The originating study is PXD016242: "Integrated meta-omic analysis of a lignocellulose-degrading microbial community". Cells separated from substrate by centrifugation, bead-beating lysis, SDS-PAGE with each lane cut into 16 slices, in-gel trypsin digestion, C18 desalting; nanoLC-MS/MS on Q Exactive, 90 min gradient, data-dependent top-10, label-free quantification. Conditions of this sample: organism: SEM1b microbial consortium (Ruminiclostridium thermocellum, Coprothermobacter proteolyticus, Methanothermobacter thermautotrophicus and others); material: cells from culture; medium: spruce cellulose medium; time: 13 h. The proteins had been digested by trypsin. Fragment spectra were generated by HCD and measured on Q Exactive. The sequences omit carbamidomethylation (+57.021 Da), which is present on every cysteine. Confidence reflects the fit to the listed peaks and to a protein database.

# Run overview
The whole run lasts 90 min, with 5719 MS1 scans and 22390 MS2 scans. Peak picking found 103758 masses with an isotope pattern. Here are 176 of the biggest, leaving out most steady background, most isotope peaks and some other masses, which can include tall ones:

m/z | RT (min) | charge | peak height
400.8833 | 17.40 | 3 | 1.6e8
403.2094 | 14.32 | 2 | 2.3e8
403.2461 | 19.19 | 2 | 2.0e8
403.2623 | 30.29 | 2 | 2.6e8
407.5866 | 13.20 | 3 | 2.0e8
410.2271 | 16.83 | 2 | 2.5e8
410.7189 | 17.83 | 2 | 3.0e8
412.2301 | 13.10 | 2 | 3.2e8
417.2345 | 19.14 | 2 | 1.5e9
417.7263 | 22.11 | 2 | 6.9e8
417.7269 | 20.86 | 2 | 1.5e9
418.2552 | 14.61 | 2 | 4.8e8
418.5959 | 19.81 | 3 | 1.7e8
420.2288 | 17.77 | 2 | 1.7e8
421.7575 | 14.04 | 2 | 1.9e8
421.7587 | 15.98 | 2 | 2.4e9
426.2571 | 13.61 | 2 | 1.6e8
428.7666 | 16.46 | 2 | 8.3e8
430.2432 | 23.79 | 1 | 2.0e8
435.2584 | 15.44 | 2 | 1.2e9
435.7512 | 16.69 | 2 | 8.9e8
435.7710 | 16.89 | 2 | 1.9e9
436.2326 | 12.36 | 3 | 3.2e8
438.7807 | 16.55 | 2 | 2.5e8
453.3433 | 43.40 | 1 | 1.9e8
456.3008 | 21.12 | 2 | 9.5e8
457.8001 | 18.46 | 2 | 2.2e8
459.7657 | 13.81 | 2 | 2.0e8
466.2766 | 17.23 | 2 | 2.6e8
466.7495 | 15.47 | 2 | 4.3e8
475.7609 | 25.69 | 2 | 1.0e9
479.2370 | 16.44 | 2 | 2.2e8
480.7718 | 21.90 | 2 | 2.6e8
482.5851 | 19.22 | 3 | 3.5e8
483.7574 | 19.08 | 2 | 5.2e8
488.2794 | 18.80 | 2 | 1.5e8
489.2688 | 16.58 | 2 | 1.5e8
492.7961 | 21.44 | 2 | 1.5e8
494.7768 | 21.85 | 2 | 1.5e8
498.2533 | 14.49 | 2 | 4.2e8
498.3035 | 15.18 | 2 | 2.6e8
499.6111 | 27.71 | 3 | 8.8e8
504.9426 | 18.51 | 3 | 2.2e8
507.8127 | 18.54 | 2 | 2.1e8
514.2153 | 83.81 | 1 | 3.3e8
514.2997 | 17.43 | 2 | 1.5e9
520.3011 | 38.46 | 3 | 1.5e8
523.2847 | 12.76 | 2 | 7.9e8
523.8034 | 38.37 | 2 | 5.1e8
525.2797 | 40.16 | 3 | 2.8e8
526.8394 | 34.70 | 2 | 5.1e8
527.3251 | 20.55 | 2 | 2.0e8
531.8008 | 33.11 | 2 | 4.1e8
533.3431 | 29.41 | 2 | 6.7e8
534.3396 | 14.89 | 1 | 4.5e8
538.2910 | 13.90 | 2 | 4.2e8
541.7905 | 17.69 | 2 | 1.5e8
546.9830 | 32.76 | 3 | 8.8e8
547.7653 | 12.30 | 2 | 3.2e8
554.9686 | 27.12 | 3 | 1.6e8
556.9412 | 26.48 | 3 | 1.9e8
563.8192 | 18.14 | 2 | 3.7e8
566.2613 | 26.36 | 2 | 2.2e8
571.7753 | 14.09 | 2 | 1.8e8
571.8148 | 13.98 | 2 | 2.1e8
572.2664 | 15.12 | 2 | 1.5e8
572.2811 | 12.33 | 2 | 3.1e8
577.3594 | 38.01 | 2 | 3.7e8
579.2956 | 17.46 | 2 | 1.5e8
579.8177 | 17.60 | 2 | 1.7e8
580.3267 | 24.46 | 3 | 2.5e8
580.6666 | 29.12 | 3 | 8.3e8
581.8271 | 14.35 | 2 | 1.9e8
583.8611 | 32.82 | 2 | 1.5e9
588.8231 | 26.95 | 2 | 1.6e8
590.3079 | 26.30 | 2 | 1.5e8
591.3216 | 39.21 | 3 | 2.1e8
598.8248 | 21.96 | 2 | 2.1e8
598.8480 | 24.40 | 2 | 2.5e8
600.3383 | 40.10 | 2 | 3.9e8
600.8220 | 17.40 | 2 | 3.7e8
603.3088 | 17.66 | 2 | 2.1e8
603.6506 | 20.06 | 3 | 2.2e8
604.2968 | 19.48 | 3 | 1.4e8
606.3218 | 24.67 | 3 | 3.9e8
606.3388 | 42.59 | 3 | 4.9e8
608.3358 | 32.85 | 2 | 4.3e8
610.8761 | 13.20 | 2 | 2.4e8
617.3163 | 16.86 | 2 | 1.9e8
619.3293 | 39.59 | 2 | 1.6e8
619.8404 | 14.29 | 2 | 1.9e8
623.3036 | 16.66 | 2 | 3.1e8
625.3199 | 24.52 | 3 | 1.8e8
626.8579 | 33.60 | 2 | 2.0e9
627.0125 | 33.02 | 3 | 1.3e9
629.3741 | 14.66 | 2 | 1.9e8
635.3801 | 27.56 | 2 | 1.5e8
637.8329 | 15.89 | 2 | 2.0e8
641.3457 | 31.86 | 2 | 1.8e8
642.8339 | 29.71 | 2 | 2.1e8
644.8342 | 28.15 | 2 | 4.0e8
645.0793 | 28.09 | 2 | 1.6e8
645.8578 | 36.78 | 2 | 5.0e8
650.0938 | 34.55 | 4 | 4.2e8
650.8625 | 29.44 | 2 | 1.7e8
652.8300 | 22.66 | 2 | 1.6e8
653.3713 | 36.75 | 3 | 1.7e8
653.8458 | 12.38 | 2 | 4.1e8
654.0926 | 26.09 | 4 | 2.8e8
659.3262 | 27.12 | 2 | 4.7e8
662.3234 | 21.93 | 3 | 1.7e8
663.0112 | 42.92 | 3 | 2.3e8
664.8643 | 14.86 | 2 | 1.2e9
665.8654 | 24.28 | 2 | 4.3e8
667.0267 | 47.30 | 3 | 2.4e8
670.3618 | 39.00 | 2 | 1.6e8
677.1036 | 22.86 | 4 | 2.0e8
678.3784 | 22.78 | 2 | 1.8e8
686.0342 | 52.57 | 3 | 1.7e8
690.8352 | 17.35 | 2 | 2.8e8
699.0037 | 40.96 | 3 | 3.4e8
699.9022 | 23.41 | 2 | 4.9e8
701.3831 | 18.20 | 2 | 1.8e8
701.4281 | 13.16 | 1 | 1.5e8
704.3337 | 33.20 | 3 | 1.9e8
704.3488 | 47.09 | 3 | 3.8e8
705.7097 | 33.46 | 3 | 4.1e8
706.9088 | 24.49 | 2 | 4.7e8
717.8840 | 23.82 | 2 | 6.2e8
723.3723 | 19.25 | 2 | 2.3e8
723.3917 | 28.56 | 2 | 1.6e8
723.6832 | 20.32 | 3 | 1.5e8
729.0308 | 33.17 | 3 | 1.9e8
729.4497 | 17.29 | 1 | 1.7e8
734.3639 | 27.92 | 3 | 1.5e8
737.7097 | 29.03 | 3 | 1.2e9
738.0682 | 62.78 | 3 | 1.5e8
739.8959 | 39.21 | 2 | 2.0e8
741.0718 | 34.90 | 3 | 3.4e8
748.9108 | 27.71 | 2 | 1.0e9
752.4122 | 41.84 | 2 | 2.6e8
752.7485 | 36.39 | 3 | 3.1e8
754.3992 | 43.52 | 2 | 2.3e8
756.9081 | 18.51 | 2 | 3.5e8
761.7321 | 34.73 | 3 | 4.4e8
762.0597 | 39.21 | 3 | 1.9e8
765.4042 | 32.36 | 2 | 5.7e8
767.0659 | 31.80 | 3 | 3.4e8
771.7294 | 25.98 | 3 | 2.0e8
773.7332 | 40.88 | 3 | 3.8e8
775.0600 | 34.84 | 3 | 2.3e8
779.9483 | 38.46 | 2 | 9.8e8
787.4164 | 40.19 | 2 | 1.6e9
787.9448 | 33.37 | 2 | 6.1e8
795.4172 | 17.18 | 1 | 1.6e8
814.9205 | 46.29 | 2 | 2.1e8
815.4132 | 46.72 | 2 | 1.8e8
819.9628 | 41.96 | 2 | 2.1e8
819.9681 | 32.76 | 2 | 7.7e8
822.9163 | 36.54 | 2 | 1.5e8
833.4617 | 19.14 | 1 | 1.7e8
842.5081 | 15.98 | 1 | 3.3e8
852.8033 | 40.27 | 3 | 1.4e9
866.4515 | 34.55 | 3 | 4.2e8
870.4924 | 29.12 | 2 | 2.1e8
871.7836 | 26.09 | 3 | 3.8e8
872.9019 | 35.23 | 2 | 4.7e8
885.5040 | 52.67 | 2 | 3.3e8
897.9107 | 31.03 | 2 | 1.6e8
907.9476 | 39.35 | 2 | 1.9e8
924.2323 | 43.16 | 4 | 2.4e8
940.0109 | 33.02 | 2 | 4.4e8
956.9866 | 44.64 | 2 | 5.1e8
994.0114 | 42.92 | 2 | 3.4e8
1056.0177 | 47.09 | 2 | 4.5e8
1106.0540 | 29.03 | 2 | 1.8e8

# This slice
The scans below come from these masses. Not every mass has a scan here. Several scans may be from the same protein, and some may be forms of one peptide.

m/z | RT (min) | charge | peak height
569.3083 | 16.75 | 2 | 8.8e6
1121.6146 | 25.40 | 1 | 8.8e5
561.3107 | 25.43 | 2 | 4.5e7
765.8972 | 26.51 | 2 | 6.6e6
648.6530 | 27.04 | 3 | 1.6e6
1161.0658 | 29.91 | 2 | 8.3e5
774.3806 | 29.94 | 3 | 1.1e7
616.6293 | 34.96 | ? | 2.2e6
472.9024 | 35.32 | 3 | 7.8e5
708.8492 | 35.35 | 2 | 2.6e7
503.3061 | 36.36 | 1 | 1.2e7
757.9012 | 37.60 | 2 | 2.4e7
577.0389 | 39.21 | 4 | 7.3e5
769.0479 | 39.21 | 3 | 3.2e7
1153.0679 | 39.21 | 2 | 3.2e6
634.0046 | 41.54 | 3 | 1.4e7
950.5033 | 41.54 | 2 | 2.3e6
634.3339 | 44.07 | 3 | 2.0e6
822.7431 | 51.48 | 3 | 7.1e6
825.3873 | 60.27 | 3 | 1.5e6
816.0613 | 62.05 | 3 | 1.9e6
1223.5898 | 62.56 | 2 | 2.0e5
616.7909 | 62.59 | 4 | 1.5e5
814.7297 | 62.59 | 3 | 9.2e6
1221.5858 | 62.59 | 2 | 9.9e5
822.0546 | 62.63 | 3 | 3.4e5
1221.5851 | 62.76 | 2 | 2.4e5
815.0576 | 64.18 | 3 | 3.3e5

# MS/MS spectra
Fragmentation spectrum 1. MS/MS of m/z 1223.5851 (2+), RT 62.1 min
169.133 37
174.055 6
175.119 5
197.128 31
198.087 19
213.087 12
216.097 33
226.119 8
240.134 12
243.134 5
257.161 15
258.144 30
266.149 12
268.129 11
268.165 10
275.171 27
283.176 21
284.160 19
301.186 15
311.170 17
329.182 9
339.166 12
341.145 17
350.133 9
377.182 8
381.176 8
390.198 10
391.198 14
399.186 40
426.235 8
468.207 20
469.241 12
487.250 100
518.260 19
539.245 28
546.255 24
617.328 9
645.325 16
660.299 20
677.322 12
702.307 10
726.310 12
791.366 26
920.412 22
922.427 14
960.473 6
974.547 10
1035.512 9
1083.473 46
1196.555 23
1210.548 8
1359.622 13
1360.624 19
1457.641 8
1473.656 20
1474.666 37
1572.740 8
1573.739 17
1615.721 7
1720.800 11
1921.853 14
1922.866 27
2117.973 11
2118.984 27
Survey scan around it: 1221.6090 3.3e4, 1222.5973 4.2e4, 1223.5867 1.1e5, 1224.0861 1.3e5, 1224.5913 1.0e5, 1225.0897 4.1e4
Proposed peptide: AGSLPVSDFVNYIYENW[Trp->Kynurenin]PDQK
Estimated probability: 90%
Assignments:
* 275.171 = y2
* 390.198 = y3
* 487.250 = y4
* 677.322 = y5
* 791.366 = y6
* 920.412 = y7
* 1083.473 = y8
* 1196.555 = y9
* 1359.622 = y10
* 1473.656 = y11
* 1572.740 = y12
* 1921.853 = y15
* 2117.973 = y17
* 216.097 = b3
* 329.182 = b4
* 426.235 = b5
* 257.161 = y2-H2O
* 258.144 = y2-NH3
* 469.241 = y4-H2O
* 660.299 = y5-NH3
* 198.087 = b3-H2O
* 311.170 = b4-H2O
* 301.186 = a4
* 169.133 = internal PV-CO
* 197.128 = internal PV
* 213.087 = internal PD
* 266.149 = internal PVS-H2O
* 284.160 = internal PVS
* 341.145 = internal PDQ
* 350.133 = internal SDF
* 377.182 = internal VNY
* 391.198 = internal NYI
* 399.186 = internal PVSD
* 546.255 = internal PVSDF
* 645.325 = internal PVSDFV
* 1360.624 = y10 13C
* 1922.866 = y15 13C
* 2118.984 = y17 13C

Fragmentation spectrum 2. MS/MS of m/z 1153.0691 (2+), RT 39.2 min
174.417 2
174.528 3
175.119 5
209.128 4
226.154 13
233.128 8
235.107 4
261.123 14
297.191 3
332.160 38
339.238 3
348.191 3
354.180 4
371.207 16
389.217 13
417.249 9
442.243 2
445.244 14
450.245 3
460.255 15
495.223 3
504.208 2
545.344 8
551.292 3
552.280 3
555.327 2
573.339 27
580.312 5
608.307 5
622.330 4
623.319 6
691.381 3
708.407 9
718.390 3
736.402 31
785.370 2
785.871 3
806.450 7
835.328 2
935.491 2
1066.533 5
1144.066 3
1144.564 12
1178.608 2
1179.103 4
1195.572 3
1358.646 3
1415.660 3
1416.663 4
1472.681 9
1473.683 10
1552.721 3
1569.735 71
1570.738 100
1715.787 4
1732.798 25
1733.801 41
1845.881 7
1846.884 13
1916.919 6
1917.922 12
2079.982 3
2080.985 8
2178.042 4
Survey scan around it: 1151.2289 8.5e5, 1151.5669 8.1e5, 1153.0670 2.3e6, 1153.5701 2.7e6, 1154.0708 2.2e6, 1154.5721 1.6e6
Proposed peptide: KPYAIYPGGYEMEALATGAFR
Estimated probability: 70%
Not ruled out: PKYAIYPGGYEMEALATGAFR, probability 25%
Assignments (top candidate):
* 175.119 = y1
* 450.245 = y4
* 551.292 = y5
* 622.330 = y6
* 806.450 = y8
* 935.491 = y9
* 1066.533 = y10
* 1195.572 = y11
* 1358.646 = y12
* 1415.660 = y13
* 1472.681 = y14
* 1569.735 = y15
* 785.370 = y15²⁺
* 1732.798 = y16
* 1845.881 = y17
* 1916.919 = y18
* 2079.982 = y19
* 226.154 = b2
* 389.217 = b3
* 460.255 = b4
* 573.339 = b5
* 736.402 = b6
* 785.871 = b14²⁺
* 209.128 = b2-NH3
* 371.207 = b3-H2O
* 442.243 = b4-H2O
* 555.327 = b5-H2O
* 718.390 = b6-H2O
* 1552.721 = b14-H2O
* 545.344 = a5
* 708.407 = a6
* 1144.066 = precursor-H2O²⁺
* 1144.564 = precursor-NH3²⁺
* 233.128 = internal PY-CO
* 235.107 = internal YA
* 261.123 = internal PY
* 332.160 = internal PYA
* 348.191 = internal YAI
* 445.244 = internal PYAI
* 504.208 = internal PGGYE
* 608.307 = internal PYAIY
* 1416.663 = y13 13C
* 1473.683 = y14 13C
* 1570.738 = y15 13C
* 1733.801 = y16 13C
* 1846.884 = y17 13C
* 1917.922 = y18 13C

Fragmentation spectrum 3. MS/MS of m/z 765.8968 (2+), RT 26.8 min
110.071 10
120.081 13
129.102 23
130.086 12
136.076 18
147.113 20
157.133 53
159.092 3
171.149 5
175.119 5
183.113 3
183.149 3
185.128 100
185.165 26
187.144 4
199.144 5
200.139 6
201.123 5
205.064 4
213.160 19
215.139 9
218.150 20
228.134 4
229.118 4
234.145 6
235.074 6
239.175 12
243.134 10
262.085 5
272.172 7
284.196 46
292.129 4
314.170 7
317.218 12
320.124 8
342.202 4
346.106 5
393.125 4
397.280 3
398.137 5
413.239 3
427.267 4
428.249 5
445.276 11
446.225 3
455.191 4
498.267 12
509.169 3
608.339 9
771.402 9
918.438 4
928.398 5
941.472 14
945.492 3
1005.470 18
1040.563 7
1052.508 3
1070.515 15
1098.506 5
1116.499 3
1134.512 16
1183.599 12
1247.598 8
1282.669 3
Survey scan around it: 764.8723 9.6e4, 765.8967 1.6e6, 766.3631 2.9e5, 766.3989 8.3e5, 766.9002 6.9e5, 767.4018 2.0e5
Proposed peptide: ALVLESM[Oxidation]YYQVAK
Estimated probability: 99%
Assignments:
* 147.113 = y1
* 218.150 = y2
* 317.218 = y3
* 445.276 = y4
* 608.339 = y5
* 771.402 = y6
* 918.438 = y7
* 1005.470 = y8
* 1134.512 = y9
* 1247.598 = y10
* 185.128 = b2
* 284.196 = b3
* 397.280 = b4
* 129.102 = y1-H2O
* 130.086 = y1-NH3
* 200.139 = y2-H2O
* 201.123 = y2-NH3
* 427.267 = y4-H2O
* 428.249 = y4-NH3
* 941.472 = y8-CH4SO
* 1070.515 = y9-CH4SO
* 1116.499 = y9-H2O
* 1183.599 = y10-CH4SO
* 1282.669 = y11-CH4SO
* 157.133 = a2
* 185.165 = internal LV-CO
* 213.160 = internal LV
* 215.139 = internal LE-CO
* 228.134 = internal QV
* 235.074 = internal SM[Oxidation]
* 243.134 = internal LE
* 292.129 = internal YQ
* 342.202 = internal VLE
* 398.137 = internal SM[Oxidation]Y
* 455.191 = internal YYQ
* 136.076 = imm(Y)

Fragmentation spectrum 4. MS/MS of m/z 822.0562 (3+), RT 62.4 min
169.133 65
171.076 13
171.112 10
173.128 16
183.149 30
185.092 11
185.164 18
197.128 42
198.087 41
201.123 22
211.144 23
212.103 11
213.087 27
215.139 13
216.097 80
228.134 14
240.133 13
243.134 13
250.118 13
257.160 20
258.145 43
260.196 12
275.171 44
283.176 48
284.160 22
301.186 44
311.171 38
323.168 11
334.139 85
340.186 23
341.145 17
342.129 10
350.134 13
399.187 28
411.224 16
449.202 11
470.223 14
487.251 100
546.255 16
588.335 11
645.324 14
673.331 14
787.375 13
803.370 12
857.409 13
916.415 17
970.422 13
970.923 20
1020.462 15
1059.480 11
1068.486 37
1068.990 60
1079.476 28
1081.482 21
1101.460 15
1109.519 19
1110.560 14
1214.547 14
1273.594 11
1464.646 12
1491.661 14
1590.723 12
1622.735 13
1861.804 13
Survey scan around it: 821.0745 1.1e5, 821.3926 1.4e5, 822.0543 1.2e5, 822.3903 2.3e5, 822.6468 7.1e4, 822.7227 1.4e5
Against scan 1, this peptide measures about 17.99 Da heavier. The peaks in common include that scan's b3, y2 and y4. Moved by the same mass: that scan's y8 to 1101.460, y9 to 1214.547, y11 to 1491.661, y12 to 1590.723.
Proposed peptide: AGSLPVSDFVNYIYENWPDQK + a sodium ion in place of a proton (+21.982 Da) (site open)
Estimated probability: 90%
Assignments:
* 275.171 = y2
* 487.251 = y4
* 673.331 = y5
* 787.375 = y6
* 1101.460 = y8
* 1214.547 = y9
* 1491.661 = y11
* 1590.723 = y12
* 970.422 = y15²⁺
* 1068.486 = y17²⁺
* 216.097 = b3
* 257.160 = y2-H2O
* 258.145 = y2-NH3
* 470.223 = y4-NH3
* 1059.480 = y17-H2O²⁺
* 198.087 = b3-H2O
* 311.171 = b4-H2O
* 284.160 = internal PVS
* 341.145 = internal PDQ
* 350.134 = internal SDF
* 399.187 = internal PVSD
* 449.202 = internal VSDF
* 546.255 = internal PVSDF
* 645.324 = internal PVSDFV
* 970.923 = y15²⁺ 13C
* 1068.990 = y17²⁺ 13C

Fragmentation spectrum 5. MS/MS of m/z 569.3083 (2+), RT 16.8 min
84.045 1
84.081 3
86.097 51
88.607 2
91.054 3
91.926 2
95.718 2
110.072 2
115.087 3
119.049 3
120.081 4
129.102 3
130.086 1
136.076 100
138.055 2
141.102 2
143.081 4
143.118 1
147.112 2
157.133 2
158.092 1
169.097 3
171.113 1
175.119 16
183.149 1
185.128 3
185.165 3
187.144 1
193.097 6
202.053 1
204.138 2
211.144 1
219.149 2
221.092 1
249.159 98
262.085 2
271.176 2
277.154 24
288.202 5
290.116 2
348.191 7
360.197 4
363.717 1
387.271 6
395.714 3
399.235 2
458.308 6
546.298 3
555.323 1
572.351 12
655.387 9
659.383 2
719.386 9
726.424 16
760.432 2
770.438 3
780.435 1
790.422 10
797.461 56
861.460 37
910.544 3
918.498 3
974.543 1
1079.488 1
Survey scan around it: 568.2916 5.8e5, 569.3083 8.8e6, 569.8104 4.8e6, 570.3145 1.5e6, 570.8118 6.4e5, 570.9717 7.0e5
Proposed peptide: YIAAM[Oxidation]NAVLR
Estimated probability: 99%
Assignments:
* 175.119 = y1
* 288.202 = y2
* 387.271 = y3
* 458.308 = y4
* 572.351 = y5
* 719.386 = y6
* 360.197 = y6²⁺
* 790.422 = y7
* 395.714 = y7²⁺
* 861.460 = y8
* 974.543 = y9
* 277.154 = b2
* 348.191 = b3
* 158.092 = y1-NH3
* 271.176 = y2-NH3
* 555.323 = y5-NH3
* 655.387 = y6-CH4SO
* 726.424 = y7-CH4SO
* 363.717 = y7-CH4SO²⁺
* 797.461 = y8-CH4SO
* 910.544 = y9-CH4SO
* 249.159 = a2
* 115.087 = internal AA-CO
* 143.081 = internal AA
* 143.118 = internal AV-CO
* 157.133 = internal IA-CO
* 171.113 = internal AV
* 185.128 = internal IA
* 262.085 = internal M[Oxidation]N
* 290.116 = internal AAM[Oxidation]
* 86.097 = imm(L/I)
* 136.076 = imm(Y)

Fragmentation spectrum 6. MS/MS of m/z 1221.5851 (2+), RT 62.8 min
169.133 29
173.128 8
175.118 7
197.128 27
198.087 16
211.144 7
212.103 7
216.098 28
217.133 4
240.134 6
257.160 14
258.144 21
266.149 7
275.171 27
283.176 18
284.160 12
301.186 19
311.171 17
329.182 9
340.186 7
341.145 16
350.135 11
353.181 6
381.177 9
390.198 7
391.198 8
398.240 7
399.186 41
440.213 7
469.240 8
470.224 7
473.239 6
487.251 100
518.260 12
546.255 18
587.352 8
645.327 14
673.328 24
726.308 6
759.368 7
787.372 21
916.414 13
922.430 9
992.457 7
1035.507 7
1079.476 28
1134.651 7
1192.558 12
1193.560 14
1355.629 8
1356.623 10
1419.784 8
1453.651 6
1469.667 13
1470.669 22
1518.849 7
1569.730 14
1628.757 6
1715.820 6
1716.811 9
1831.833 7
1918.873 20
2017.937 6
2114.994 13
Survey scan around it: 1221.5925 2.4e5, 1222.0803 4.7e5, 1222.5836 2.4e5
Compared with scan 1, the neutral mass is about 4.00 Da lighter. Shared peaks include scan 1's b3, b4, y2, y3 and y4. Shifted by that mass: that scan's y5 to 673.328, y6 to 787.372, y7 to 916.414, y8 to 1079.476, y9 to 1192.558.
Proposed peptide: AGSLPVSDFVNYIYENWPDQK
Estimated probability: 99%
Assignments:
* 275.171 = y2
* 390.198 = y3
* 487.251 = y4
* 673.328 = y5
* 787.372 = y6
* 916.414 = y7
* 1079.476 = y8
* 1192.558 = y9
* 1355.629 = y10
* 1469.667 = y11
* 216.098 = b3
* 329.182 = b4
* 257.160 = y2-H2O
* 258.144 = y2-NH3
* 469.240 = y4-H2O
* 470.224 = y4-NH3
* 198.087 = b3-H2O
* 311.171 = b4-H2O
* 301.186 = a4
* 169.133 = internal PV-CO
* 197.128 = internal PV
* 211.144 = internal LP
* 266.149 = internal PVS-H2O
* 284.160 = internal PVS
* 341.145 = internal PDQ
* 350.135 = internal SDF
* 391.198 = internal NYI
* 399.186 = internal PVSD
* 546.255 = internal PVSDF
* 645.327 = internal PVSDFV
* 1193.560 = y9 13C
* 1356.623 = y10 13C
* 1470.669 = y11 13C

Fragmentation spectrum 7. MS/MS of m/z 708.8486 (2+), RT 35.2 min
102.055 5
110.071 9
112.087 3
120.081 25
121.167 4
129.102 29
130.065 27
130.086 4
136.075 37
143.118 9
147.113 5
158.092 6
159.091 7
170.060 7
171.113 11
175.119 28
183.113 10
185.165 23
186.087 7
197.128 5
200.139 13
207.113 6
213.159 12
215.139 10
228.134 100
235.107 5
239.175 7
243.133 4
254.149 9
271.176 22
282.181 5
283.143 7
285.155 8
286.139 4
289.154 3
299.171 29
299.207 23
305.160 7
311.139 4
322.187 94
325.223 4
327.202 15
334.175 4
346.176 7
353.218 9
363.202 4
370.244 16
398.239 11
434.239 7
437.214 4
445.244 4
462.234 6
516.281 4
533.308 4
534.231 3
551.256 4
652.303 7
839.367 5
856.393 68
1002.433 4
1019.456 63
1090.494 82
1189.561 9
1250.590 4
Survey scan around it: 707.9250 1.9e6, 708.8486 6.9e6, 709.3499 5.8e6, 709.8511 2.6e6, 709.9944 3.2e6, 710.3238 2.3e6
Proposed peptide: GGLVAYFGTNDFR
Estimated probability: 99%
Assignments:
* 175.119 = y1
* 322.187 = y2
* 437.214 = y3
* 551.256 = y4
* 652.303 = y5
* 856.393 = y7
* 1019.456 = y8
* 1090.494 = y9
* 1189.561 = y10
* 228.134 = b3
* 327.202 = b4
* 398.239 = b5
* 158.092 = y1-NH3
* 305.160 = y2-NH3
* 534.231 = y4-NH3
* 839.367 = y7-NH3
* 1002.433 = y8-NH3
* 200.139 = a3
* 299.207 = a4
* 370.244 = a5
* 143.118 = internal GL-CO
* 171.113 = internal GL
* 185.165 = internal LV-CO
* 207.113 = internal AY-CO
* 213.159 = internal LV
* 235.107 = internal AY
* 283.143 = internal YF-CO
* 311.139 = internal YF
* 334.175 = internal VAY
* 112.087 = imm(R-NH3)
* 120.081 = imm(F)
* 136.075 = imm(Y)

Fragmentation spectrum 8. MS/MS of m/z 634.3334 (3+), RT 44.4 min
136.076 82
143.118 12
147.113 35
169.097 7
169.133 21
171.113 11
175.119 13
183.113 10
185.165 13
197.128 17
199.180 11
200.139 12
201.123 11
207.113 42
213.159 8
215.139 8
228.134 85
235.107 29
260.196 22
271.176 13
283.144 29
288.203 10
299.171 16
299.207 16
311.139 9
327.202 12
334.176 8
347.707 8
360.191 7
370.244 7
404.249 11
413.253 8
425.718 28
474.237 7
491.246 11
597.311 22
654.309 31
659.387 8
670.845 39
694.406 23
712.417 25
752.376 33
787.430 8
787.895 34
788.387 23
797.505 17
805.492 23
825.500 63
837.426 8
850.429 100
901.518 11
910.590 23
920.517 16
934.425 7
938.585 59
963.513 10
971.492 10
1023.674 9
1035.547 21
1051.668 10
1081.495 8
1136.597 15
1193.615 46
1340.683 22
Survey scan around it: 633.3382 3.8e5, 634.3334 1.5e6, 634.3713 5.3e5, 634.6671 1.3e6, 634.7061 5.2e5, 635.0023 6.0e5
Relative to scan 7, this peptide measures about 484.30 Da heavier. The peaks in common include that scan's b3 and b4. Shifted by that mass: that scan's y4 to 1035.547 (y8 here), y5 to 1136.597 (y9 here), y7 to 1340.683 (y11 here).
Proposed peptide: GGLVAYFGTN[Deamidated]DFREILK
Estimated probability: 99%
Assignments:
* 147.113 = y1
* 260.196 = y2
* 805.492 = y6
* 920.517 = y7
* 1035.547 = y8
* 1136.597 = y9
* 1193.615 = y10
* 597.311 = y10²⁺
* 1340.683 = y11
* 670.845 = y11²⁺
* 752.376 = y12²⁺
* 787.895 = y13²⁺
* 837.426 = y14²⁺
* 228.134 = b3
* 327.202 = b4
* 200.139 = a3
* 299.207 = a4
* 334.176 = internal VAY
* 136.076 = imm(Y)

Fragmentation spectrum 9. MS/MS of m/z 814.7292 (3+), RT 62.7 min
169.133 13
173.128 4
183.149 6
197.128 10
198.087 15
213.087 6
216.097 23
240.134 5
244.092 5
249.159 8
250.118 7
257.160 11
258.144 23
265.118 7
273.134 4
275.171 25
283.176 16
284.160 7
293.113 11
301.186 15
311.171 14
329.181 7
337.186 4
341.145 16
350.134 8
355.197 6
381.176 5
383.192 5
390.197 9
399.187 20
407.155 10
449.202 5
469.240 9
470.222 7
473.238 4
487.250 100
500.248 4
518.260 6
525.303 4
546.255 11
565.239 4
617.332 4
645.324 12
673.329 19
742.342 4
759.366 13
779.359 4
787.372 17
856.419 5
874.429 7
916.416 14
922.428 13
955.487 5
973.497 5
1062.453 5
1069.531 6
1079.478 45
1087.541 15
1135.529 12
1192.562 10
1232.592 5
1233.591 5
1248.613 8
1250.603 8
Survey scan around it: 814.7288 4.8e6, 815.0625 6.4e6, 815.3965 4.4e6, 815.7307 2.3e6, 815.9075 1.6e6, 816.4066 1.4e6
The same neutral mass as scan 6, in a different charge state and at about the same time. The peaks in common include scan 6's y2, y3, y4, y5, y6, y7, y8 and y9.
Proposed peptide: AGSLPVSDFVNYIYENWPDQK
Estimated probability: 99%
Assignments:
* 275.171 = y2
* 390.197 = y3
* 487.250 = y4
* 673.329 = y5
* 787.372 = y6
* 916.416 = y7
* 1079.478 = y8
* 1192.562 = y9
* 216.097 = b3
* 329.181 = b4
* 525.303 = b6
* 874.429 = b9
* 973.497 = b10
* 1087.541 = b11
* 1250.603 = b12
* 257.160 = y2-H2O
* 258.144 = y2-NH3
* 469.240 = y4-H2O
* 470.222 = y4-NH3
* 1062.453 = y8-NH3
* 198.087 = b3-H2O
* 311.171 = b4-H2O
* 856.419 = b9-H2O
* 955.487 = b10-H2O
* 1069.531 = b11-H2O
* 1232.592 = b12-H2O
* 301.186 = a4
* 169.133 = internal PV-CO
* 197.128 = internal PV
* 213.087 = internal PD
* 244.092 = internal EN
* 265.118 = internal YE-CO
* 284.160 = internal PVS
* 293.113 = internal YE
* 341.145 = internal PDQ
* 350.134 = internal SDF
* 355.197 = internal GSLP
* 399.187 = internal PVSD
* 407.155 = internal YEN
* 449.202 = internal VSDF
* 546.255 = internal PVSDF
* 645.324 = internal PVSDFV
* 1233.591 = b12-H2O 13C

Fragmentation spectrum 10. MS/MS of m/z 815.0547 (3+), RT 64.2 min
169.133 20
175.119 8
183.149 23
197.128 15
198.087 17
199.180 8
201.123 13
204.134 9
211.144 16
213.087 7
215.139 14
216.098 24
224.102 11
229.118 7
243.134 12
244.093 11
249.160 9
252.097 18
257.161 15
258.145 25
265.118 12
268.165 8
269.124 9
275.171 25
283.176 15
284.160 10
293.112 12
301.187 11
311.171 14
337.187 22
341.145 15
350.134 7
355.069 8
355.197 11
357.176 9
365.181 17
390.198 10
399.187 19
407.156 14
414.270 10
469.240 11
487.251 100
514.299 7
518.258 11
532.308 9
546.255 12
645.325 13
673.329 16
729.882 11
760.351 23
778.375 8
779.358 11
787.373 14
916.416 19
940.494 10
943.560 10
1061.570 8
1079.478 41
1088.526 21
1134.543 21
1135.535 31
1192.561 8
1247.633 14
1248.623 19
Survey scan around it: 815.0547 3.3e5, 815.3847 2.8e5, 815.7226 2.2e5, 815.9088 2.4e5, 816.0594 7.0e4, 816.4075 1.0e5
Against scan 9, this peptide measures about 0.98 Da heavier. Shared peaks include that scan's y2, y3, y4, y5, y6, y7, y8 and y9. Moved by the same mass: scan 9's b11 to 1088.526.
Proposed peptide: AGSLPVSDFVN[Deamidated]YIYENWPDQK
Estimated probability: 90%
Assignments:
* 275.171 = y2
* 390.198 = y3
* 487.251 = y4
* 673.329 = y5
* 787.373 = y6
* 916.416 = y7
* 1079.478 = y8
* 1192.561 = y9
* 216.098 = b3
* 1088.526 = b11
* 257.161 = y2-H2O
* 258.145 = y2-NH3
* 469.240 = y4-H2O
* 198.087 = b3-H2O
* 311.171 = b4-H2O
* 284.160 = internal PVS
* 341.145 = internal PDQ
* 350.134 = internal SDF
* 355.197 = internal GSLP
* 399.187 = internal PVSD
* 407.156 = internal YEN
* 546.255 = internal PVSDF
* 645.325 = internal PVSDFV

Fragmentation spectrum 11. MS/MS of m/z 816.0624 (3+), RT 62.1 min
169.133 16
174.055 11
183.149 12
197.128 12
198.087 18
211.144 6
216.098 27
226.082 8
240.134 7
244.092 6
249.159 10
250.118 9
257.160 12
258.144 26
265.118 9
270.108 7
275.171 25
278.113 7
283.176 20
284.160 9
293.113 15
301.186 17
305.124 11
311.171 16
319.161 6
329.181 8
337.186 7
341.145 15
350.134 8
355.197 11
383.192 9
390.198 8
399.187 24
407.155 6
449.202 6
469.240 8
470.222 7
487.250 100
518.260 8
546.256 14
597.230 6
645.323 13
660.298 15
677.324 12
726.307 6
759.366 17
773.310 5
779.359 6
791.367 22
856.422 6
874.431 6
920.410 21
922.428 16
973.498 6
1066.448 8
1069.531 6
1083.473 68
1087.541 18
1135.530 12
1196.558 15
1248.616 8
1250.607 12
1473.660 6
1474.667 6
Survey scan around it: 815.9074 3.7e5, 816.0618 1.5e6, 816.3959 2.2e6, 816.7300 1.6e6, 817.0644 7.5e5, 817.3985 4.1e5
Same neutral mass as scan 1, in a different charge state and at about the same time. Recurring here: that scan's y3, y4, y5, y6, y7, y8, y9 and y11.
Proposed peptide: AGSLPVSDFVNYIYENW[Trp->Kynurenin]PDQK
Estimated probability: 90%
Assignments:
* 275.171 = y2
* 390.198 = y3
* 487.250 = y4
* 677.324 = y5
* 791.367 = y6
* 920.410 = y7
* 1083.473 = y8
* 1196.558 = y9
* 1473.660 = y11
* 216.098 = b3
* 329.181 = b4
* 874.431 = b9
* 973.498 = b10
* 1087.541 = b11
* 1250.607 = b12
* 257.160 = y2-H2O
* 258.144 = y2-NH3
* 469.240 = y4-H2O
* 470.222 = y4-NH3
* 660.298 = y5-NH3
* 1066.448 = y8-NH3
* 198.087 = b3-H2O
* 311.171 = b4-H2O
* 856.422 = b9-H2O
* 1069.531 = b11-H2O
* 301.186 = a4
* 169.133 = internal PV-CO
* 183.149 = internal LP-CO
* 197.128 = internal PV
* 211.144 = internal LP
* 226.082 = internal EN-H2O
* 244.092 = internal EN
* 250.118 = internal NY-CO
* 265.118 = internal YE-CO
* 278.113 = internal NY
* 284.160 = internal PVS
* 293.113 = internal YE
* 305.124 = internal NW[Trp->Kynurenin]
* 341.145 = internal PDQ
* 350.134 = internal SDF
* 355.197 = internal GSLP
* 399.187 = internal PVSD
* 407.155 = internal YEN
* 449.202 = internal VSDF
* 546.256 = internal PVSDF
* 597.230 = internal YENW[Trp->Kynurenin]
* 645.323 = internal PVSDFV
* 1474.667 = y11 13C

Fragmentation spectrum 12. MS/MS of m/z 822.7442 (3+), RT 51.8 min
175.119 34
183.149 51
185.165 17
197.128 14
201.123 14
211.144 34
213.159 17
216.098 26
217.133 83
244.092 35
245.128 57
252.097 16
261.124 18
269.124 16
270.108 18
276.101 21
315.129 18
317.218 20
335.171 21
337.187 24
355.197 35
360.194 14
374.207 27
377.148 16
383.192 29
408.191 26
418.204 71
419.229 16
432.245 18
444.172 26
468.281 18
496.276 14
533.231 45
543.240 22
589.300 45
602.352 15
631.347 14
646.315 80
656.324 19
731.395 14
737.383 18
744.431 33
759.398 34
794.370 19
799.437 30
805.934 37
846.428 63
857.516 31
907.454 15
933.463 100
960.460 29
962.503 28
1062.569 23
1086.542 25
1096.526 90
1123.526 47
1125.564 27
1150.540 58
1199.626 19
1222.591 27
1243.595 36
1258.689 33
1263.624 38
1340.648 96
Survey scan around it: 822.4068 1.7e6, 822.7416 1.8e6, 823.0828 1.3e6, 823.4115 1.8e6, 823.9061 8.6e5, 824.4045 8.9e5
Proposed peptide: NEAEVIIFTGGIVYNDEAVDGIK
Estimated probability: 90%
Assignments:
* 317.218 = y3
* 432.245 = y4
* 602.352 = y6
* 731.395 = y7
* 960.460 = y9
* 1123.526 = y10
* 1222.591 = y11
* 962.503 = y18²⁺
* 244.092 = b2
* 315.129 = b3
* 444.172 = b4
* 543.240 = b5
* 656.324 = b6
* 216.098 = a2
Probable second peptide in the scan: VLM[Oxidation]QTPIYYPFYSSILDNER, 3+, precursor 822.41. Ions: y1 175.119, b2 213.159, b3 360.194, y3 418.204, y4 533.231, b5 589.300, y5 646.315, y6 759.398, b7 799.437, y7 846.428, y8 933.463, y9 1096.526, b9 1125.564, y10 1243.595, y11 1340.648

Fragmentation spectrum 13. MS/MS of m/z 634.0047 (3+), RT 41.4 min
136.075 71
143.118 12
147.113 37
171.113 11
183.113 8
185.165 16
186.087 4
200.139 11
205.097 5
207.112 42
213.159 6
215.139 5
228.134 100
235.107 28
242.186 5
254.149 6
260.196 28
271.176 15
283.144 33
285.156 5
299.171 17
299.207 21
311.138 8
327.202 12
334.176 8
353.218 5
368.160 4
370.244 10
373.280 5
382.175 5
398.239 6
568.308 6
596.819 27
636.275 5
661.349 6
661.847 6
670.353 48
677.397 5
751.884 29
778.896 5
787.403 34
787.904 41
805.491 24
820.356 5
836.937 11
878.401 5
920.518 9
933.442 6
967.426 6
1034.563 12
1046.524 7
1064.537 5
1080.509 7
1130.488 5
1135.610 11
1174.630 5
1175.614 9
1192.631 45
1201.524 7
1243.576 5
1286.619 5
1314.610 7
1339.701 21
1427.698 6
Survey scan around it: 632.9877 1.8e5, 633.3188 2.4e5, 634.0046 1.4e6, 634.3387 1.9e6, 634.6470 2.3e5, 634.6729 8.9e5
Against scan 8, this peptide measures about 0.99 Da lighter. Shared peaks include scan 8's b3, b4, y1, y2, y6 and y7. Moved by the same mass, divided by the ion's charge: that scan's y8 to 1034.563, y9 to 1135.610, y10 to 1192.631, y10²⁺ to 596.819, y11 to 1339.701.
Proposed peptide: GGLVAYFGTNDFREILK
Estimated probability: 99%
Assignments:
* 147.113 = y1
* 260.196 = y2
* 373.280 = y3
* 805.491 = y6
* 920.518 = y7
* 1034.563 = y8
* 1135.610 = y9
* 568.308 = y9²⁺
* 1192.631 = y10
* 596.819 = y10²⁺
* 1339.701 = y11
* 670.353 = y11²⁺
* 751.884 = y12²⁺
* 787.403 = y13²⁺
* 836.937 = y14²⁺
* 228.134 = b3
* 327.202 = b4
* 398.239 = b5
* 242.186 = y2-H2O
* 1174.630 = y10-H2O
* 1175.614 = y10-NH3
* 661.349 = y11-H2O²⁺
* 778.896 = y13-NH3²⁺
* 200.139 = a3
* 299.207 = a4
* 370.244 = a5
* 143.118 = internal GL-CO
* 171.113 = internal GL
* 185.165 = internal LV-CO
* 205.097 = internal FG
* 207.112 = internal AY-CO
* 213.159 = internal LV
* 235.107 = internal AY
* 283.144 = internal YF-CO
* 311.138 = internal YF
* 334.176 = internal VAY
* 368.160 = internal YFG
* 382.175 = internal AYF
* 136.075 = imm(Y)
* 661.847 = y11-H2O²⁺ 13C
* 787.904 = y13²⁺ 13C

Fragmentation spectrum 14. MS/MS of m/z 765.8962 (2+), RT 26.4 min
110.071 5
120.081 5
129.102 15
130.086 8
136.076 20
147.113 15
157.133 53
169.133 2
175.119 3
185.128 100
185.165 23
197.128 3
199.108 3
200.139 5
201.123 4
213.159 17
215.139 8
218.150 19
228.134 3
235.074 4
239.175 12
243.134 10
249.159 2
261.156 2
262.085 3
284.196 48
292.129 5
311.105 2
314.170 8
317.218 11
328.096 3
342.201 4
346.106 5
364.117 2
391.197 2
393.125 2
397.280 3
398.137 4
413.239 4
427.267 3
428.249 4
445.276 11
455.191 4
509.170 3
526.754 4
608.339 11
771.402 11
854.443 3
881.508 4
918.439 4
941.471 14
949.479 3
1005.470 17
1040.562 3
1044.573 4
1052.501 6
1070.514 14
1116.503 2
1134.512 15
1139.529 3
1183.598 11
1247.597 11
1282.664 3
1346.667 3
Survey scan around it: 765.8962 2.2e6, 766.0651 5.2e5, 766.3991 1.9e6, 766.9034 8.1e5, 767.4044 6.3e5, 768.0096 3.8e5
The same precursor as scan 3 and at about the same time. Recurring here: that scan's y3, y4, y5, y6, y7, y8, y9 and y10.
Proposed peptide: ALVLESM[Oxidation]YYQVAK
Estimated probability: 99%
Assignments:
* 147.113 = y1
* 218.150 = y2
* 317.218 = y3
* 445.276 = y4
* 608.339 = y5
* 771.402 = y6
* 918.439 = y7
* 1005.470 = y8
* 1134.512 = y9
* 1247.597 = y10
* 1346.667 = y11
* 185.128 = b2
* 284.196 = b3
* 397.280 = b4
* 129.102 = y1-H2O
* 130.086 = y1-NH3
* 200.139 = y2-H2O
* 201.123 = y2-NH3
* 427.267 = y4-H2O
* 428.249 = y4-NH3
* 854.443 = y7-CH4SO
* 941.471 = y8-CH4SO
* 1070.514 = y9-CH4SO
* 1116.503 = y9-H2O
* 1183.598 = y10-CH4SO
* 1282.664 = y11-CH4SO
* 157.133 = a2
* 185.165 = internal LV-CO
* 213.159 = internal LV
* 215.139 = internal LE-CO
* 228.134 = internal QV
* 235.074 = internal SM[Oxidation]
* 243.134 = internal LE
* 292.129 = internal YQ
* 311.105 = internal M[Oxidation]Y
* 342.201 = internal VLE
* 346.106 = internal ESM[Oxidation]-H2O
* 364.117 = internal ESM[Oxidation]
* 391.197 = internal YQV
* 398.137 = internal SM[Oxidation]Y
* 455.191 = internal YYQ
* 136.076 = imm(Y)

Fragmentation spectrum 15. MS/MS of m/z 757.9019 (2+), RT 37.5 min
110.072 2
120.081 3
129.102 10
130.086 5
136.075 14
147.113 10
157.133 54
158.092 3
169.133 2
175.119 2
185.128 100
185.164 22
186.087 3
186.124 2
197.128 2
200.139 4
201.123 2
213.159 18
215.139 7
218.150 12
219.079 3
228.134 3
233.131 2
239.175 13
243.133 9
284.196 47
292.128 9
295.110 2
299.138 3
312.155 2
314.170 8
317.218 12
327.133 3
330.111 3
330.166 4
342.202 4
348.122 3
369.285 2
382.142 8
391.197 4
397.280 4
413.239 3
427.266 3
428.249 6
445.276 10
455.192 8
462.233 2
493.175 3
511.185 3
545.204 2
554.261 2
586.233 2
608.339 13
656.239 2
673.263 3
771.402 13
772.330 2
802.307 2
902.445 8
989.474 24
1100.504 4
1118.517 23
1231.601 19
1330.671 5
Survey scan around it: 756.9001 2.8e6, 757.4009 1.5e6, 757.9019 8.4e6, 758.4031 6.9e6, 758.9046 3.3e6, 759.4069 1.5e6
Compared with scan 14, this peptide measures about 15.99 Da lighter. The peaks in common include scan 14's b3, b4, y1, y2, y3, y4, y5 and y6. Moved by the same mass: scan 14's y7 to 902.445, y8 to 989.474, y9 to 1118.517, y10 to 1231.601, y11 to 1330.671.
Proposed peptide: ALVLESMYYQVAK
Estimated probability: 99%
Assignments:
* 147.113 = y1
* 218.150 = y2
* 317.218 = y3
* 445.276 = y4
* 608.339 = y5
* 771.402 = y6
* 902.445 = y7
* 989.474 = y8
* 1118.517 = y9
* 1231.601 = y10
* 1330.671 = y11
* 185.128 = b2
* 284.196 = b3
* 397.280 = b4
* 129.102 = y1-H2O
* 130.086 = y1-NH3
* 200.139 = y2-H2O
* 201.123 = y2-NH3
* 427.266 = y4-H2O
* 428.249 = y4-NH3
* 1100.504 = y9-H2O
* 157.133 = a2
* 369.285 = a4
* 185.164 = internal LV-CO
* 213.159 = internal LV
* 215.139 = internal LE-CO
* 219.079 = internal SM
* 228.134 = internal QV
* 243.133 = internal LE
* 292.128 = internal YQ
* 295.110 = internal MY
* 299.138 = internal YY-CO
* 312.155 = internal LES-H2O
* 327.133 = internal YY
* 330.111 = internal ESM-H2O
* 330.166 = internal LES
* 342.202 = internal VLE
* 348.122 = internal ESM
* 382.142 = internal SMY
* 391.197 = internal YQV
* 455.192 = internal YYQ
* 462.233 = internal YQVA
* 511.185 = internal ESMY
* 545.204 = internal SMYY
* 554.261 = internal YYQV
* 586.233 = internal MYYQ
* 136.075 = imm(Y)

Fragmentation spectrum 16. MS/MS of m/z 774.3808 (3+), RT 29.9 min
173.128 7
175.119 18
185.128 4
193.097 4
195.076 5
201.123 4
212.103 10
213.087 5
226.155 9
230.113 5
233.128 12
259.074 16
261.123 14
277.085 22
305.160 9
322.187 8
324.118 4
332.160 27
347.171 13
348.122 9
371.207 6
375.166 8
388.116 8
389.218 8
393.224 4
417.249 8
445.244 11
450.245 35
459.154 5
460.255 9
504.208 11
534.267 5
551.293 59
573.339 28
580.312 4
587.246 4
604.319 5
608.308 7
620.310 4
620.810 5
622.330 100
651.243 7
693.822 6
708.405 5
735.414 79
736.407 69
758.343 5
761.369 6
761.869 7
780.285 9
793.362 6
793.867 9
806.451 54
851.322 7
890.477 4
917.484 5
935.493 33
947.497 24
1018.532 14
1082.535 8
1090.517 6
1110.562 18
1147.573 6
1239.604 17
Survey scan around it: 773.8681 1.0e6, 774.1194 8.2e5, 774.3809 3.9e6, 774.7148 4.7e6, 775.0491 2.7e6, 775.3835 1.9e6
Proposed peptide: KPYAIYPGGYEM[Oxidation]EALATGAFR
Estimated probability: 99%
Assignments:
* 175.119 = y1
* 322.187 = y2
* 393.224 = y3
* 450.245 = y4
* 551.293 = y5
* 622.330 = y6
* 735.414 = y7
* 806.451 = y8
* 935.493 = y9
* 1082.535 = y10
* 793.362 = y15²⁺
* 226.155 = b2
* 389.218 = b3
* 460.255 = b4
* 573.339 = b5
* 736.407 = b6
* 890.477 = b8
* 947.497 = b9
* 1110.562 = b10
* 1239.604 = b11
* 620.310 = b11²⁺
* 693.822 = b12²⁺
* 758.343 = b13²⁺
* 793.867 = b14²⁺
* 305.160 = y2-NH3
* 534.267 = y5-NH3
* 604.319 = y6-H2O
* 917.484 = y9-H2O
* 1018.532 = y10-CH4SO
* 1147.573 = y11-CH4SO
* 761.369 = y15-CH4SO²⁺
* 371.207 = b3-H2O
* 708.405 = a6
* 185.128 = internal AI
* 212.103 = internal PGG
* 230.113 = internal ATG
* 233.128 = internal PY-CO
* 259.074 = internal EM[Oxidation]-H2O
* 261.123 = internal PY
* 277.085 = internal EM[Oxidation]
* 332.160 = internal PYA
* 348.122 = internal M[Oxidation]EA
* 375.166 = internal YPGG
* 445.244 = internal PYAI
* 504.208 = internal PGGYE
* 608.308 = internal PYAIY
* 651.243 = internal PGGYEM[Oxidation]
* 620.810 = b11²⁺ 13C
* 761.869 = y15-CH4SO²⁺ 13C

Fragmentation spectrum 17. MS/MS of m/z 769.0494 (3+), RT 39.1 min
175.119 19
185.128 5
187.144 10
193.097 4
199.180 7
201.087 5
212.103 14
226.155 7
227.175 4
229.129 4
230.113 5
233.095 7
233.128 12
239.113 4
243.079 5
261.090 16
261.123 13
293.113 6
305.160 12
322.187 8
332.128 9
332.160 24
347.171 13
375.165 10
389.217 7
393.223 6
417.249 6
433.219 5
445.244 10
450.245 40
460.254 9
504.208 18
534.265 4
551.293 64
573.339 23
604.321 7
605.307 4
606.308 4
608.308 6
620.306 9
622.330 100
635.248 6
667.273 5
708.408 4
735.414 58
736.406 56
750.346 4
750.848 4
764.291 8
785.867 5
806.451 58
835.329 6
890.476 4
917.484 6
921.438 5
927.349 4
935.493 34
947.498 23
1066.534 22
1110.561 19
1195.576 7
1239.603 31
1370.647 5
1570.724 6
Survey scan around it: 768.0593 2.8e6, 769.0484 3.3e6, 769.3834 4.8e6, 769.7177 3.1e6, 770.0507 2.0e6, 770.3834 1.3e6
Relative to scan 16, this peptide measures about 15.99 Da lighter. Shared peaks include that scan's y2, y3, y4, y5, y6, y7, y8 and y9. Moved by the same mass, divided by the ion's charge: that scan's b13²⁺ to 750.346, b14²⁺ to 785.867, y10 to 1066.534.
Proposed peptide: KPYAIYPGGYEMEALATGAFR
Estimated probability: 99%
Assignments:
* 175.119 = y1
* 322.187 = y2
* 393.223 = y3
* 450.245 = y4
* 551.293 = y5
* 622.330 = y6
* 735.414 = y7
* 806.451 = y8
* 935.493 = y9
* 1066.534 = y10
* 1195.576 = y11
* 226.155 = b2
* 389.217 = b3
* 460.254 = b4
* 573.339 = b5
* 736.406 = b6
* 890.476 = b8
* 947.498 = b9
* 1110.561 = b10
* 1239.603 = b11
* 620.306 = b11²⁺
* 1370.647 = b12
* 750.346 = b13²⁺
* 1570.724 = b14
* 785.867 = b14²⁺
* 305.160 = y2-NH3
* 433.219 = y4-NH3
* 534.265 = y5-NH3
* 604.321 = y6-H2O
* 605.307 = y6-NH3
* 917.484 = y9-H2O
* 708.408 = a6
* 185.128 = internal AI
* 201.087 = internal EA
* 212.103 = internal PGG
* 230.113 = internal ATG
* 233.095 = internal EM-CO
* 233.128 = internal PY-CO
* 243.079 = internal EM-H2O
* 261.090 = internal EM
* 261.123 = internal PY
* 293.113 = internal YE
* 332.128 = internal MEA
* 332.160 = internal PYA
* 375.165 = internal YPGG
* 445.244 = internal PYAI
* 504.208 = internal PGGYE
* 608.308 = internal PYAIY
* 635.248 = internal PGGYEM
* 750.848 = b13²⁺ 13C

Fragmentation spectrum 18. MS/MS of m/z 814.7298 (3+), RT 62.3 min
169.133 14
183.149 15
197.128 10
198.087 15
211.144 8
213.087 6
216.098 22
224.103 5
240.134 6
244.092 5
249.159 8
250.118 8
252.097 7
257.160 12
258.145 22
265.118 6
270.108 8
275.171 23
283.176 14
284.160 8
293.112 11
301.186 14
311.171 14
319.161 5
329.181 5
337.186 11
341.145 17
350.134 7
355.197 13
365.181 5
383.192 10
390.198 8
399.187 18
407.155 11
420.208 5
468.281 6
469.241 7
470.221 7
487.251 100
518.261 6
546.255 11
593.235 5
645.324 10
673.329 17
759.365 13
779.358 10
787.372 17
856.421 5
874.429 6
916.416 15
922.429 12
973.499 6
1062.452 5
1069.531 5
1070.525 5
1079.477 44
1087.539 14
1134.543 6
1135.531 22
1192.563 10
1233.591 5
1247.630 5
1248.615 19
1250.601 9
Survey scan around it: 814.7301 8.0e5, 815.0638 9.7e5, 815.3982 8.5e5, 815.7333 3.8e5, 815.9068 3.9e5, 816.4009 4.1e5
Same precursor as scan 9 and at about the same time. Recurring here: scan 9's y2, y3, y4, y5, y6, y7, y8 and y9.
Proposed peptide: AGSLPVSDFVNYIYENWPDQK
Estimated probability: 99%
Assignments:
* 275.171 = y2
* 390.198 = y3
* 487.251 = y4
* 673.329 = y5
* 787.372 = y6
* 916.416 = y7
* 1079.477 = y8
* 1192.563 = y9
* 216.098 = b3
* 329.181 = b4
* 874.429 = b9
* 973.499 = b10
* 1087.539 = b11
* 1250.601 = b12
* 257.160 = y2-H2O
* 258.145 = y2-NH3
* 469.241 = y4-H2O
* 470.221 = y4-NH3
* 1062.452 = y8-NH3
* 198.087 = b3-H2O
* 311.171 = b4-H2O
* 856.421 = b9-H2O
* 1069.531 = b11-H2O
* 301.186 = a4
* 169.133 = internal PV-CO
* 183.149 = internal LP-CO
* 197.128 = internal PV
* 211.144 = internal LP
* 213.087 = internal PD
* 244.092 = internal EN
* 265.118 = internal YE-CO
* 284.160 = internal PVS
* 293.112 = internal YE
* 341.145 = internal PDQ
* 350.134 = internal SDF
* 355.197 = internal GSLP
* 399.187 = internal PVSD
* 407.155 = internal YEN
* 546.255 = internal PVSDF
* 593.235 = internal YENW
* 645.324 = internal PVSDFV
* 1070.525 = b11-H2O 13C

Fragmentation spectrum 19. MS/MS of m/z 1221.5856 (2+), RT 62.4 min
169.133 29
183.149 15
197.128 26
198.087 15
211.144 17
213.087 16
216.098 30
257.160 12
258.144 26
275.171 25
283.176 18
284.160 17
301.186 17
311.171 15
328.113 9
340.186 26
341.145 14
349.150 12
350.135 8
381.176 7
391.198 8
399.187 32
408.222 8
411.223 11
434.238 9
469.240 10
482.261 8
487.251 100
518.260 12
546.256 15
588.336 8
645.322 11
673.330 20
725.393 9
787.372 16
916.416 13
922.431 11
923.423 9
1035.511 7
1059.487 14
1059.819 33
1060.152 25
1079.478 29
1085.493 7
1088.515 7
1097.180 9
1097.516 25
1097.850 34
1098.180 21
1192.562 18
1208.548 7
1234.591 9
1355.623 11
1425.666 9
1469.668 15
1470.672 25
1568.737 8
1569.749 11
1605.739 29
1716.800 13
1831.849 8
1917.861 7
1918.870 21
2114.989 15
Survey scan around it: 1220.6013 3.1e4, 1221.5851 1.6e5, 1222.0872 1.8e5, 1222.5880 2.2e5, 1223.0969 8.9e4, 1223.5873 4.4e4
Same precursor as scan 6 and at about the same time. The peaks in common include scan 6's y4, y5, y6, y7, y8, y9, y10 and y11.
Proposed peptide: AGSLPVSDFVNYIYENWPDQK
Estimated probability: 99%
Assignments:
* 275.171 = y2
* 487.251 = y4
* 673.330 = y5
* 787.372 = y6
* 916.416 = y7
* 1079.478 = y8
* 1192.562 = y9
* 1355.623 = y10
* 1469.668 = y11
* 1568.737 = y12
* 1917.861 = y15
* 216.098 = b3
* 257.160 = y2-H2O
* 258.144 = y2-NH3
* 469.240 = y4-H2O
* 198.087 = b3-H2O
* 311.171 = b4-H2O
* 408.222 = b5-H2O
* 284.160 = internal PVS
* 341.145 = internal PDQ
* 350.135 = internal SDF
* 391.198 = internal NYI
* 399.187 = internal PVSD
* 546.256 = internal PVSDF
* 645.322 = internal PVSDFV
* 1470.672 = y11 13C
* 1569.749 = y12 13C

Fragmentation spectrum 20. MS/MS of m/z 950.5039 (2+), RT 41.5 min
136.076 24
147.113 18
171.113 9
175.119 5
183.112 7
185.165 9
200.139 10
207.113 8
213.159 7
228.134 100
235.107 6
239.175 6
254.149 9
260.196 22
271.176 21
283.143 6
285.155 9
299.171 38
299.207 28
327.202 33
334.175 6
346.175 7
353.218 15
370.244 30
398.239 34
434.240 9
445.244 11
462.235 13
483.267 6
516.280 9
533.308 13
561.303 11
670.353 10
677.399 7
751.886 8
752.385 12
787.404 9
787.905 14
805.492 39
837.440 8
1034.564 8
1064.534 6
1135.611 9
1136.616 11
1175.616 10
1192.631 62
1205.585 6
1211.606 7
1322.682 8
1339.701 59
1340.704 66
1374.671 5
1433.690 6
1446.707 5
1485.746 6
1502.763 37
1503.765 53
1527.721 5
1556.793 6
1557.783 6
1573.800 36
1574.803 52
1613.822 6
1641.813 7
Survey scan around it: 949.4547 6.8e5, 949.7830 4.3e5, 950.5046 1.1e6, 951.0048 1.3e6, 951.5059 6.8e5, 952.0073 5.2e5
The same neutral mass as scan 13, in a different charge state and at about the same time. The peaks in common include that scan's y6, y8, y9, y10, y11, y11²⁺, y12²⁺ and y13²⁺.
Proposed peptide: GGLVAYFGTNDFREILK
Estimated probability: 99%
Assignments:
* 147.113 = y1
* 260.196 = y2
* 805.492 = y6
* 1034.564 = y8
* 1135.611 = y9
* 1192.631 = y10
* 1339.701 = y11
* 670.353 = y11²⁺
* 1502.763 = y12
* 751.886 = y12²⁺
* 1573.800 = y13
* 787.404 = y13²⁺
* 228.134 = b3
* 327.202 = b4
* 398.239 = b5
* 561.303 = b6
* 1527.721 = b14
* 1322.682 = y11-NH3
* 1485.746 = y12-NH3
* 200.139 = a3
* 299.207 = a4
* 370.244 = a5
* 533.308 = a6
* 171.113 = internal GL
* 185.165 = internal LV-CO
* 207.113 = internal AY-CO
* 213.159 = internal LV
* 235.107 = internal AY
* 334.175 = internal VAY
* 136.076 = imm(Y)
* 752.385 = y12²⁺ 13C
* 787.905 = y13²⁺ 13C
* 1136.616 = y9 13C
* 1340.704 = y11 13C
* 1503.765 = y12 13C
* 1574.803 = y13 13C

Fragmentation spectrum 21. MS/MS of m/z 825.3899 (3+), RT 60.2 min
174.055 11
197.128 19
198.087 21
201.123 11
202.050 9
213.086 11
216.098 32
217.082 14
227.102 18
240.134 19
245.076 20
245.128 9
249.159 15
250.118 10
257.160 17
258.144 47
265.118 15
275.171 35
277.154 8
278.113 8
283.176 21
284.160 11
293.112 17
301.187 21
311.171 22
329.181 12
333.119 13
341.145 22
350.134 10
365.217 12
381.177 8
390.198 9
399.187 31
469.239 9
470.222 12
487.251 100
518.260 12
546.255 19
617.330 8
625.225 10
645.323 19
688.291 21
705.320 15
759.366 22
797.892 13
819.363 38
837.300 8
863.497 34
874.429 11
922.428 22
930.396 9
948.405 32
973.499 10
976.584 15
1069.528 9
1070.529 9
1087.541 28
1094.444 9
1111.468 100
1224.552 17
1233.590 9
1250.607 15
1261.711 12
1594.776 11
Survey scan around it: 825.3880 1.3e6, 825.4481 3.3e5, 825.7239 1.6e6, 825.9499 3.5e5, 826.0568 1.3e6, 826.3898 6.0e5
Against scan 18, the neutral mass is about 31.98 Da heavier. Recurring here: scan 18's b4, b9, b10, b11, b12, y2, y3 and y4. Shifted by that mass: that scan's y5 to 705.320, y6 to 819.363, y7 to 948.405, y8 to 1111.468, y9 to 1224.552.
Proposed peptide: AGSLPVSDFVNYIYENW[Dioxidation]PDQK
Estimated probability: 90%
Assignments:
* 275.171 = y2
* 390.198 = y3
* 487.251 = y4
* 705.320 = y5
* 819.363 = y6
* 948.405 = y7
* 1111.468 = y8
* 1224.552 = y9
* 216.098 = b3
* 329.181 = b4
* 874.429 = b9
* 973.499 = b10
* 1087.541 = b11
* 1250.607 = b12
* 257.160 = y2-H2O
* 258.144 = y2-NH3
* 469.239 = y4-H2O
* 470.222 = y4-NH3
* 688.291 = y5-NH3
* 930.396 = y7-H2O
* 1094.444 = y8-NH3
* 198.087 = b3-H2O
* 311.171 = b4-H2O
* 1069.528 = b11-H2O
* 301.187 = a4
* 197.128 = internal PV
* 201.123 = internal SL
* 213.086 = internal PD
* 249.159 = internal YI-CO
* 250.118 = internal NY-CO
* 265.118 = internal YE-CO
* 277.154 = internal YI
* 278.113 = internal NY
* 284.160 = internal PVS
* 293.112 = internal YE
* 333.119 = internal NW[Dioxidation]
* 341.145 = internal PDQ
* 350.134 = internal SDF
* 399.187 = internal PVSD
* 546.255 = internal PVSDF
* 625.225 = internal YENW[Dioxidation]
* 645.323 = internal PVSDFV
* 1070.529 = b11-H2O 13C

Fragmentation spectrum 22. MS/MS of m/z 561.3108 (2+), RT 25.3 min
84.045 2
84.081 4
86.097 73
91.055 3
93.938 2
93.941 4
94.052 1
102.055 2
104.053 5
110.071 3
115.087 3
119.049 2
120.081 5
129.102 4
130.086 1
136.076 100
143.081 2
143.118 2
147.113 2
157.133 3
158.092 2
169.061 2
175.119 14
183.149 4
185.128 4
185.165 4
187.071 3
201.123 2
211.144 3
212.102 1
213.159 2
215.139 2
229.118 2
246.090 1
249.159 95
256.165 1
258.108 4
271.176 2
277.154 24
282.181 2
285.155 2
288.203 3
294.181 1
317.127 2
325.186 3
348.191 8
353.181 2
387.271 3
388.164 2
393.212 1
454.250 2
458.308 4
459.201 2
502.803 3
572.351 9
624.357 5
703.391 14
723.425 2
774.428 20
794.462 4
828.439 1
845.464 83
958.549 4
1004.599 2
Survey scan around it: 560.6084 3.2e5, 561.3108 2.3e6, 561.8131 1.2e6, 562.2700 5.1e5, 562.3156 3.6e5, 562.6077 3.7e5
Against scan 5, the neutral mass is about 16.00 Da lighter. Recurring here: scan 5's b2, b3, y1, y2, y3, y4 and y5. Moved by the same mass: that scan's y6 to 703.391, y7 to 774.428, y8 to 845.464, y9 to 958.549.
Proposed peptide: YIAAMNAVLR
Estimated probability: 99%
Assignments:
* 175.119 = y1
* 288.203 = y2
* 387.271 = y3
* 458.308 = y4
* 572.351 = y5
* 703.391 = y6
* 774.428 = y7
* 845.464 = y8
* 958.549 = y9
* 277.154 = b2
* 348.191 = b3
* 158.092 = y1-NH3
* 271.176 = y2-NH3
* 828.439 = y8-NH3
* 249.159 = a2
* 115.087 = internal AA-CO
* 143.081 = internal AA
* 157.133 = internal IA-CO
* 185.128 = internal IA
* 185.165 = internal VL-CO
* 213.159 = internal VL
* 246.090 = internal MN
* 256.165 = internal IAA
* 285.155 = internal NAV
* 317.127 = internal AMN
* 388.164 = internal AAMN
* 86.097 = imm(L/I)
* 104.053 = imm(M)
* 136.076 = imm(Y)

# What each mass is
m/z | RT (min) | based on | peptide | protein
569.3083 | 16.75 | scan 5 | YIAAM[Oxidation]NAVLR | buk
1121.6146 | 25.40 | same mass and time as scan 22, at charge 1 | YIAAMNAVLR | buk
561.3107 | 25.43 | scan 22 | YIAAMNAVLR | buk
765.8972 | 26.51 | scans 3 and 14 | ALVLESM[Oxidation]YYQVAK | buk
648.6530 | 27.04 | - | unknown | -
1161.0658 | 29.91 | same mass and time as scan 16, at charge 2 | KPYAIYPGGYEM[Oxidation]EALATGAFR | buk
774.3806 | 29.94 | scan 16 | KPYAIYPGGYEM[Oxidation]EALATGAFR | buk
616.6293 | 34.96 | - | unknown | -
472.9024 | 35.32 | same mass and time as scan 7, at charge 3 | GGLVAYFGTNDFR | buk
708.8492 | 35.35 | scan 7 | GGLVAYFGTNDFR | buk
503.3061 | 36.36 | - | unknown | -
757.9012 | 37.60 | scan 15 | ALVLESMYYQVAK | buk
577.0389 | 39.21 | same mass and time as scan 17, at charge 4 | KPYAIYPGGYEMEALATGAFR | buk
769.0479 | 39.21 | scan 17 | KPYAIYPGGYEMEALATGAFR | buk
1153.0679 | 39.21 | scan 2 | KPYAIYPGGYEMEALATGAFR (uncertain) | buk, if the peptide is right
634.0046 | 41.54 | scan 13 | GGLVAYFGTNDFREILK | buk
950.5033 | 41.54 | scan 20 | GGLVAYFGTNDFREILK | buk
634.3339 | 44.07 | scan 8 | GGLVAYFGTN[Deamidated]DFREILK | buk
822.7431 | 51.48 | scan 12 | NEAEVIIFTGGIVYNDEAVDGIK | buk
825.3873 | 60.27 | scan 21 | AGSLPVSDFVNYIYENW[Dioxidation]PDQK | buk
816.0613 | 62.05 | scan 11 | AGSLPVSDFVNYIYENW[Trp->Kynurenin]PDQK | buk
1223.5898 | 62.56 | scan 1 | AGSLPVSDFVNYIYENW[Trp->Kynurenin]PDQK | buk
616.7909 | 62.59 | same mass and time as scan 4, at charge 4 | AGSLPVSDFVNYIYENWPDQK with a sodium ion in place of a proton (+21.982 Da) (unlocalised) | buk
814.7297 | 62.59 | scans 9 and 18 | AGSLPVSDFVNYIYENWPDQK | buk
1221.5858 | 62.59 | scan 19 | AGSLPVSDFVNYIYENWPDQK | buk
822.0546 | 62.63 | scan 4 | AGSLPVSDFVNYIYENWPDQK, carrying a sodium ion in place of a proton (+21.982 Da) at an undetermined site | buk
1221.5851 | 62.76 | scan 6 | AGSLPVSDFVNYIYENWPDQK | buk
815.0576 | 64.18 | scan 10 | AGSLPVSDFVN[Deamidated]YIYENWPDQK | buk

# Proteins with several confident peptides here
- Scans 1, 3, 4, 5, 6, 7, 8, 9, 10, 11, 12, 13, 14, 15, 16, 17, 18, 19, 20, 21 and 22: 7 peptides of Probable butyrate kinase (buk, B5Y8N0, Coprothermobacter proteolyticus). These scans cover residues 223-243, 253-269, 278-323 and 331-351 of its 366 residues. Scan 2 may belong here too.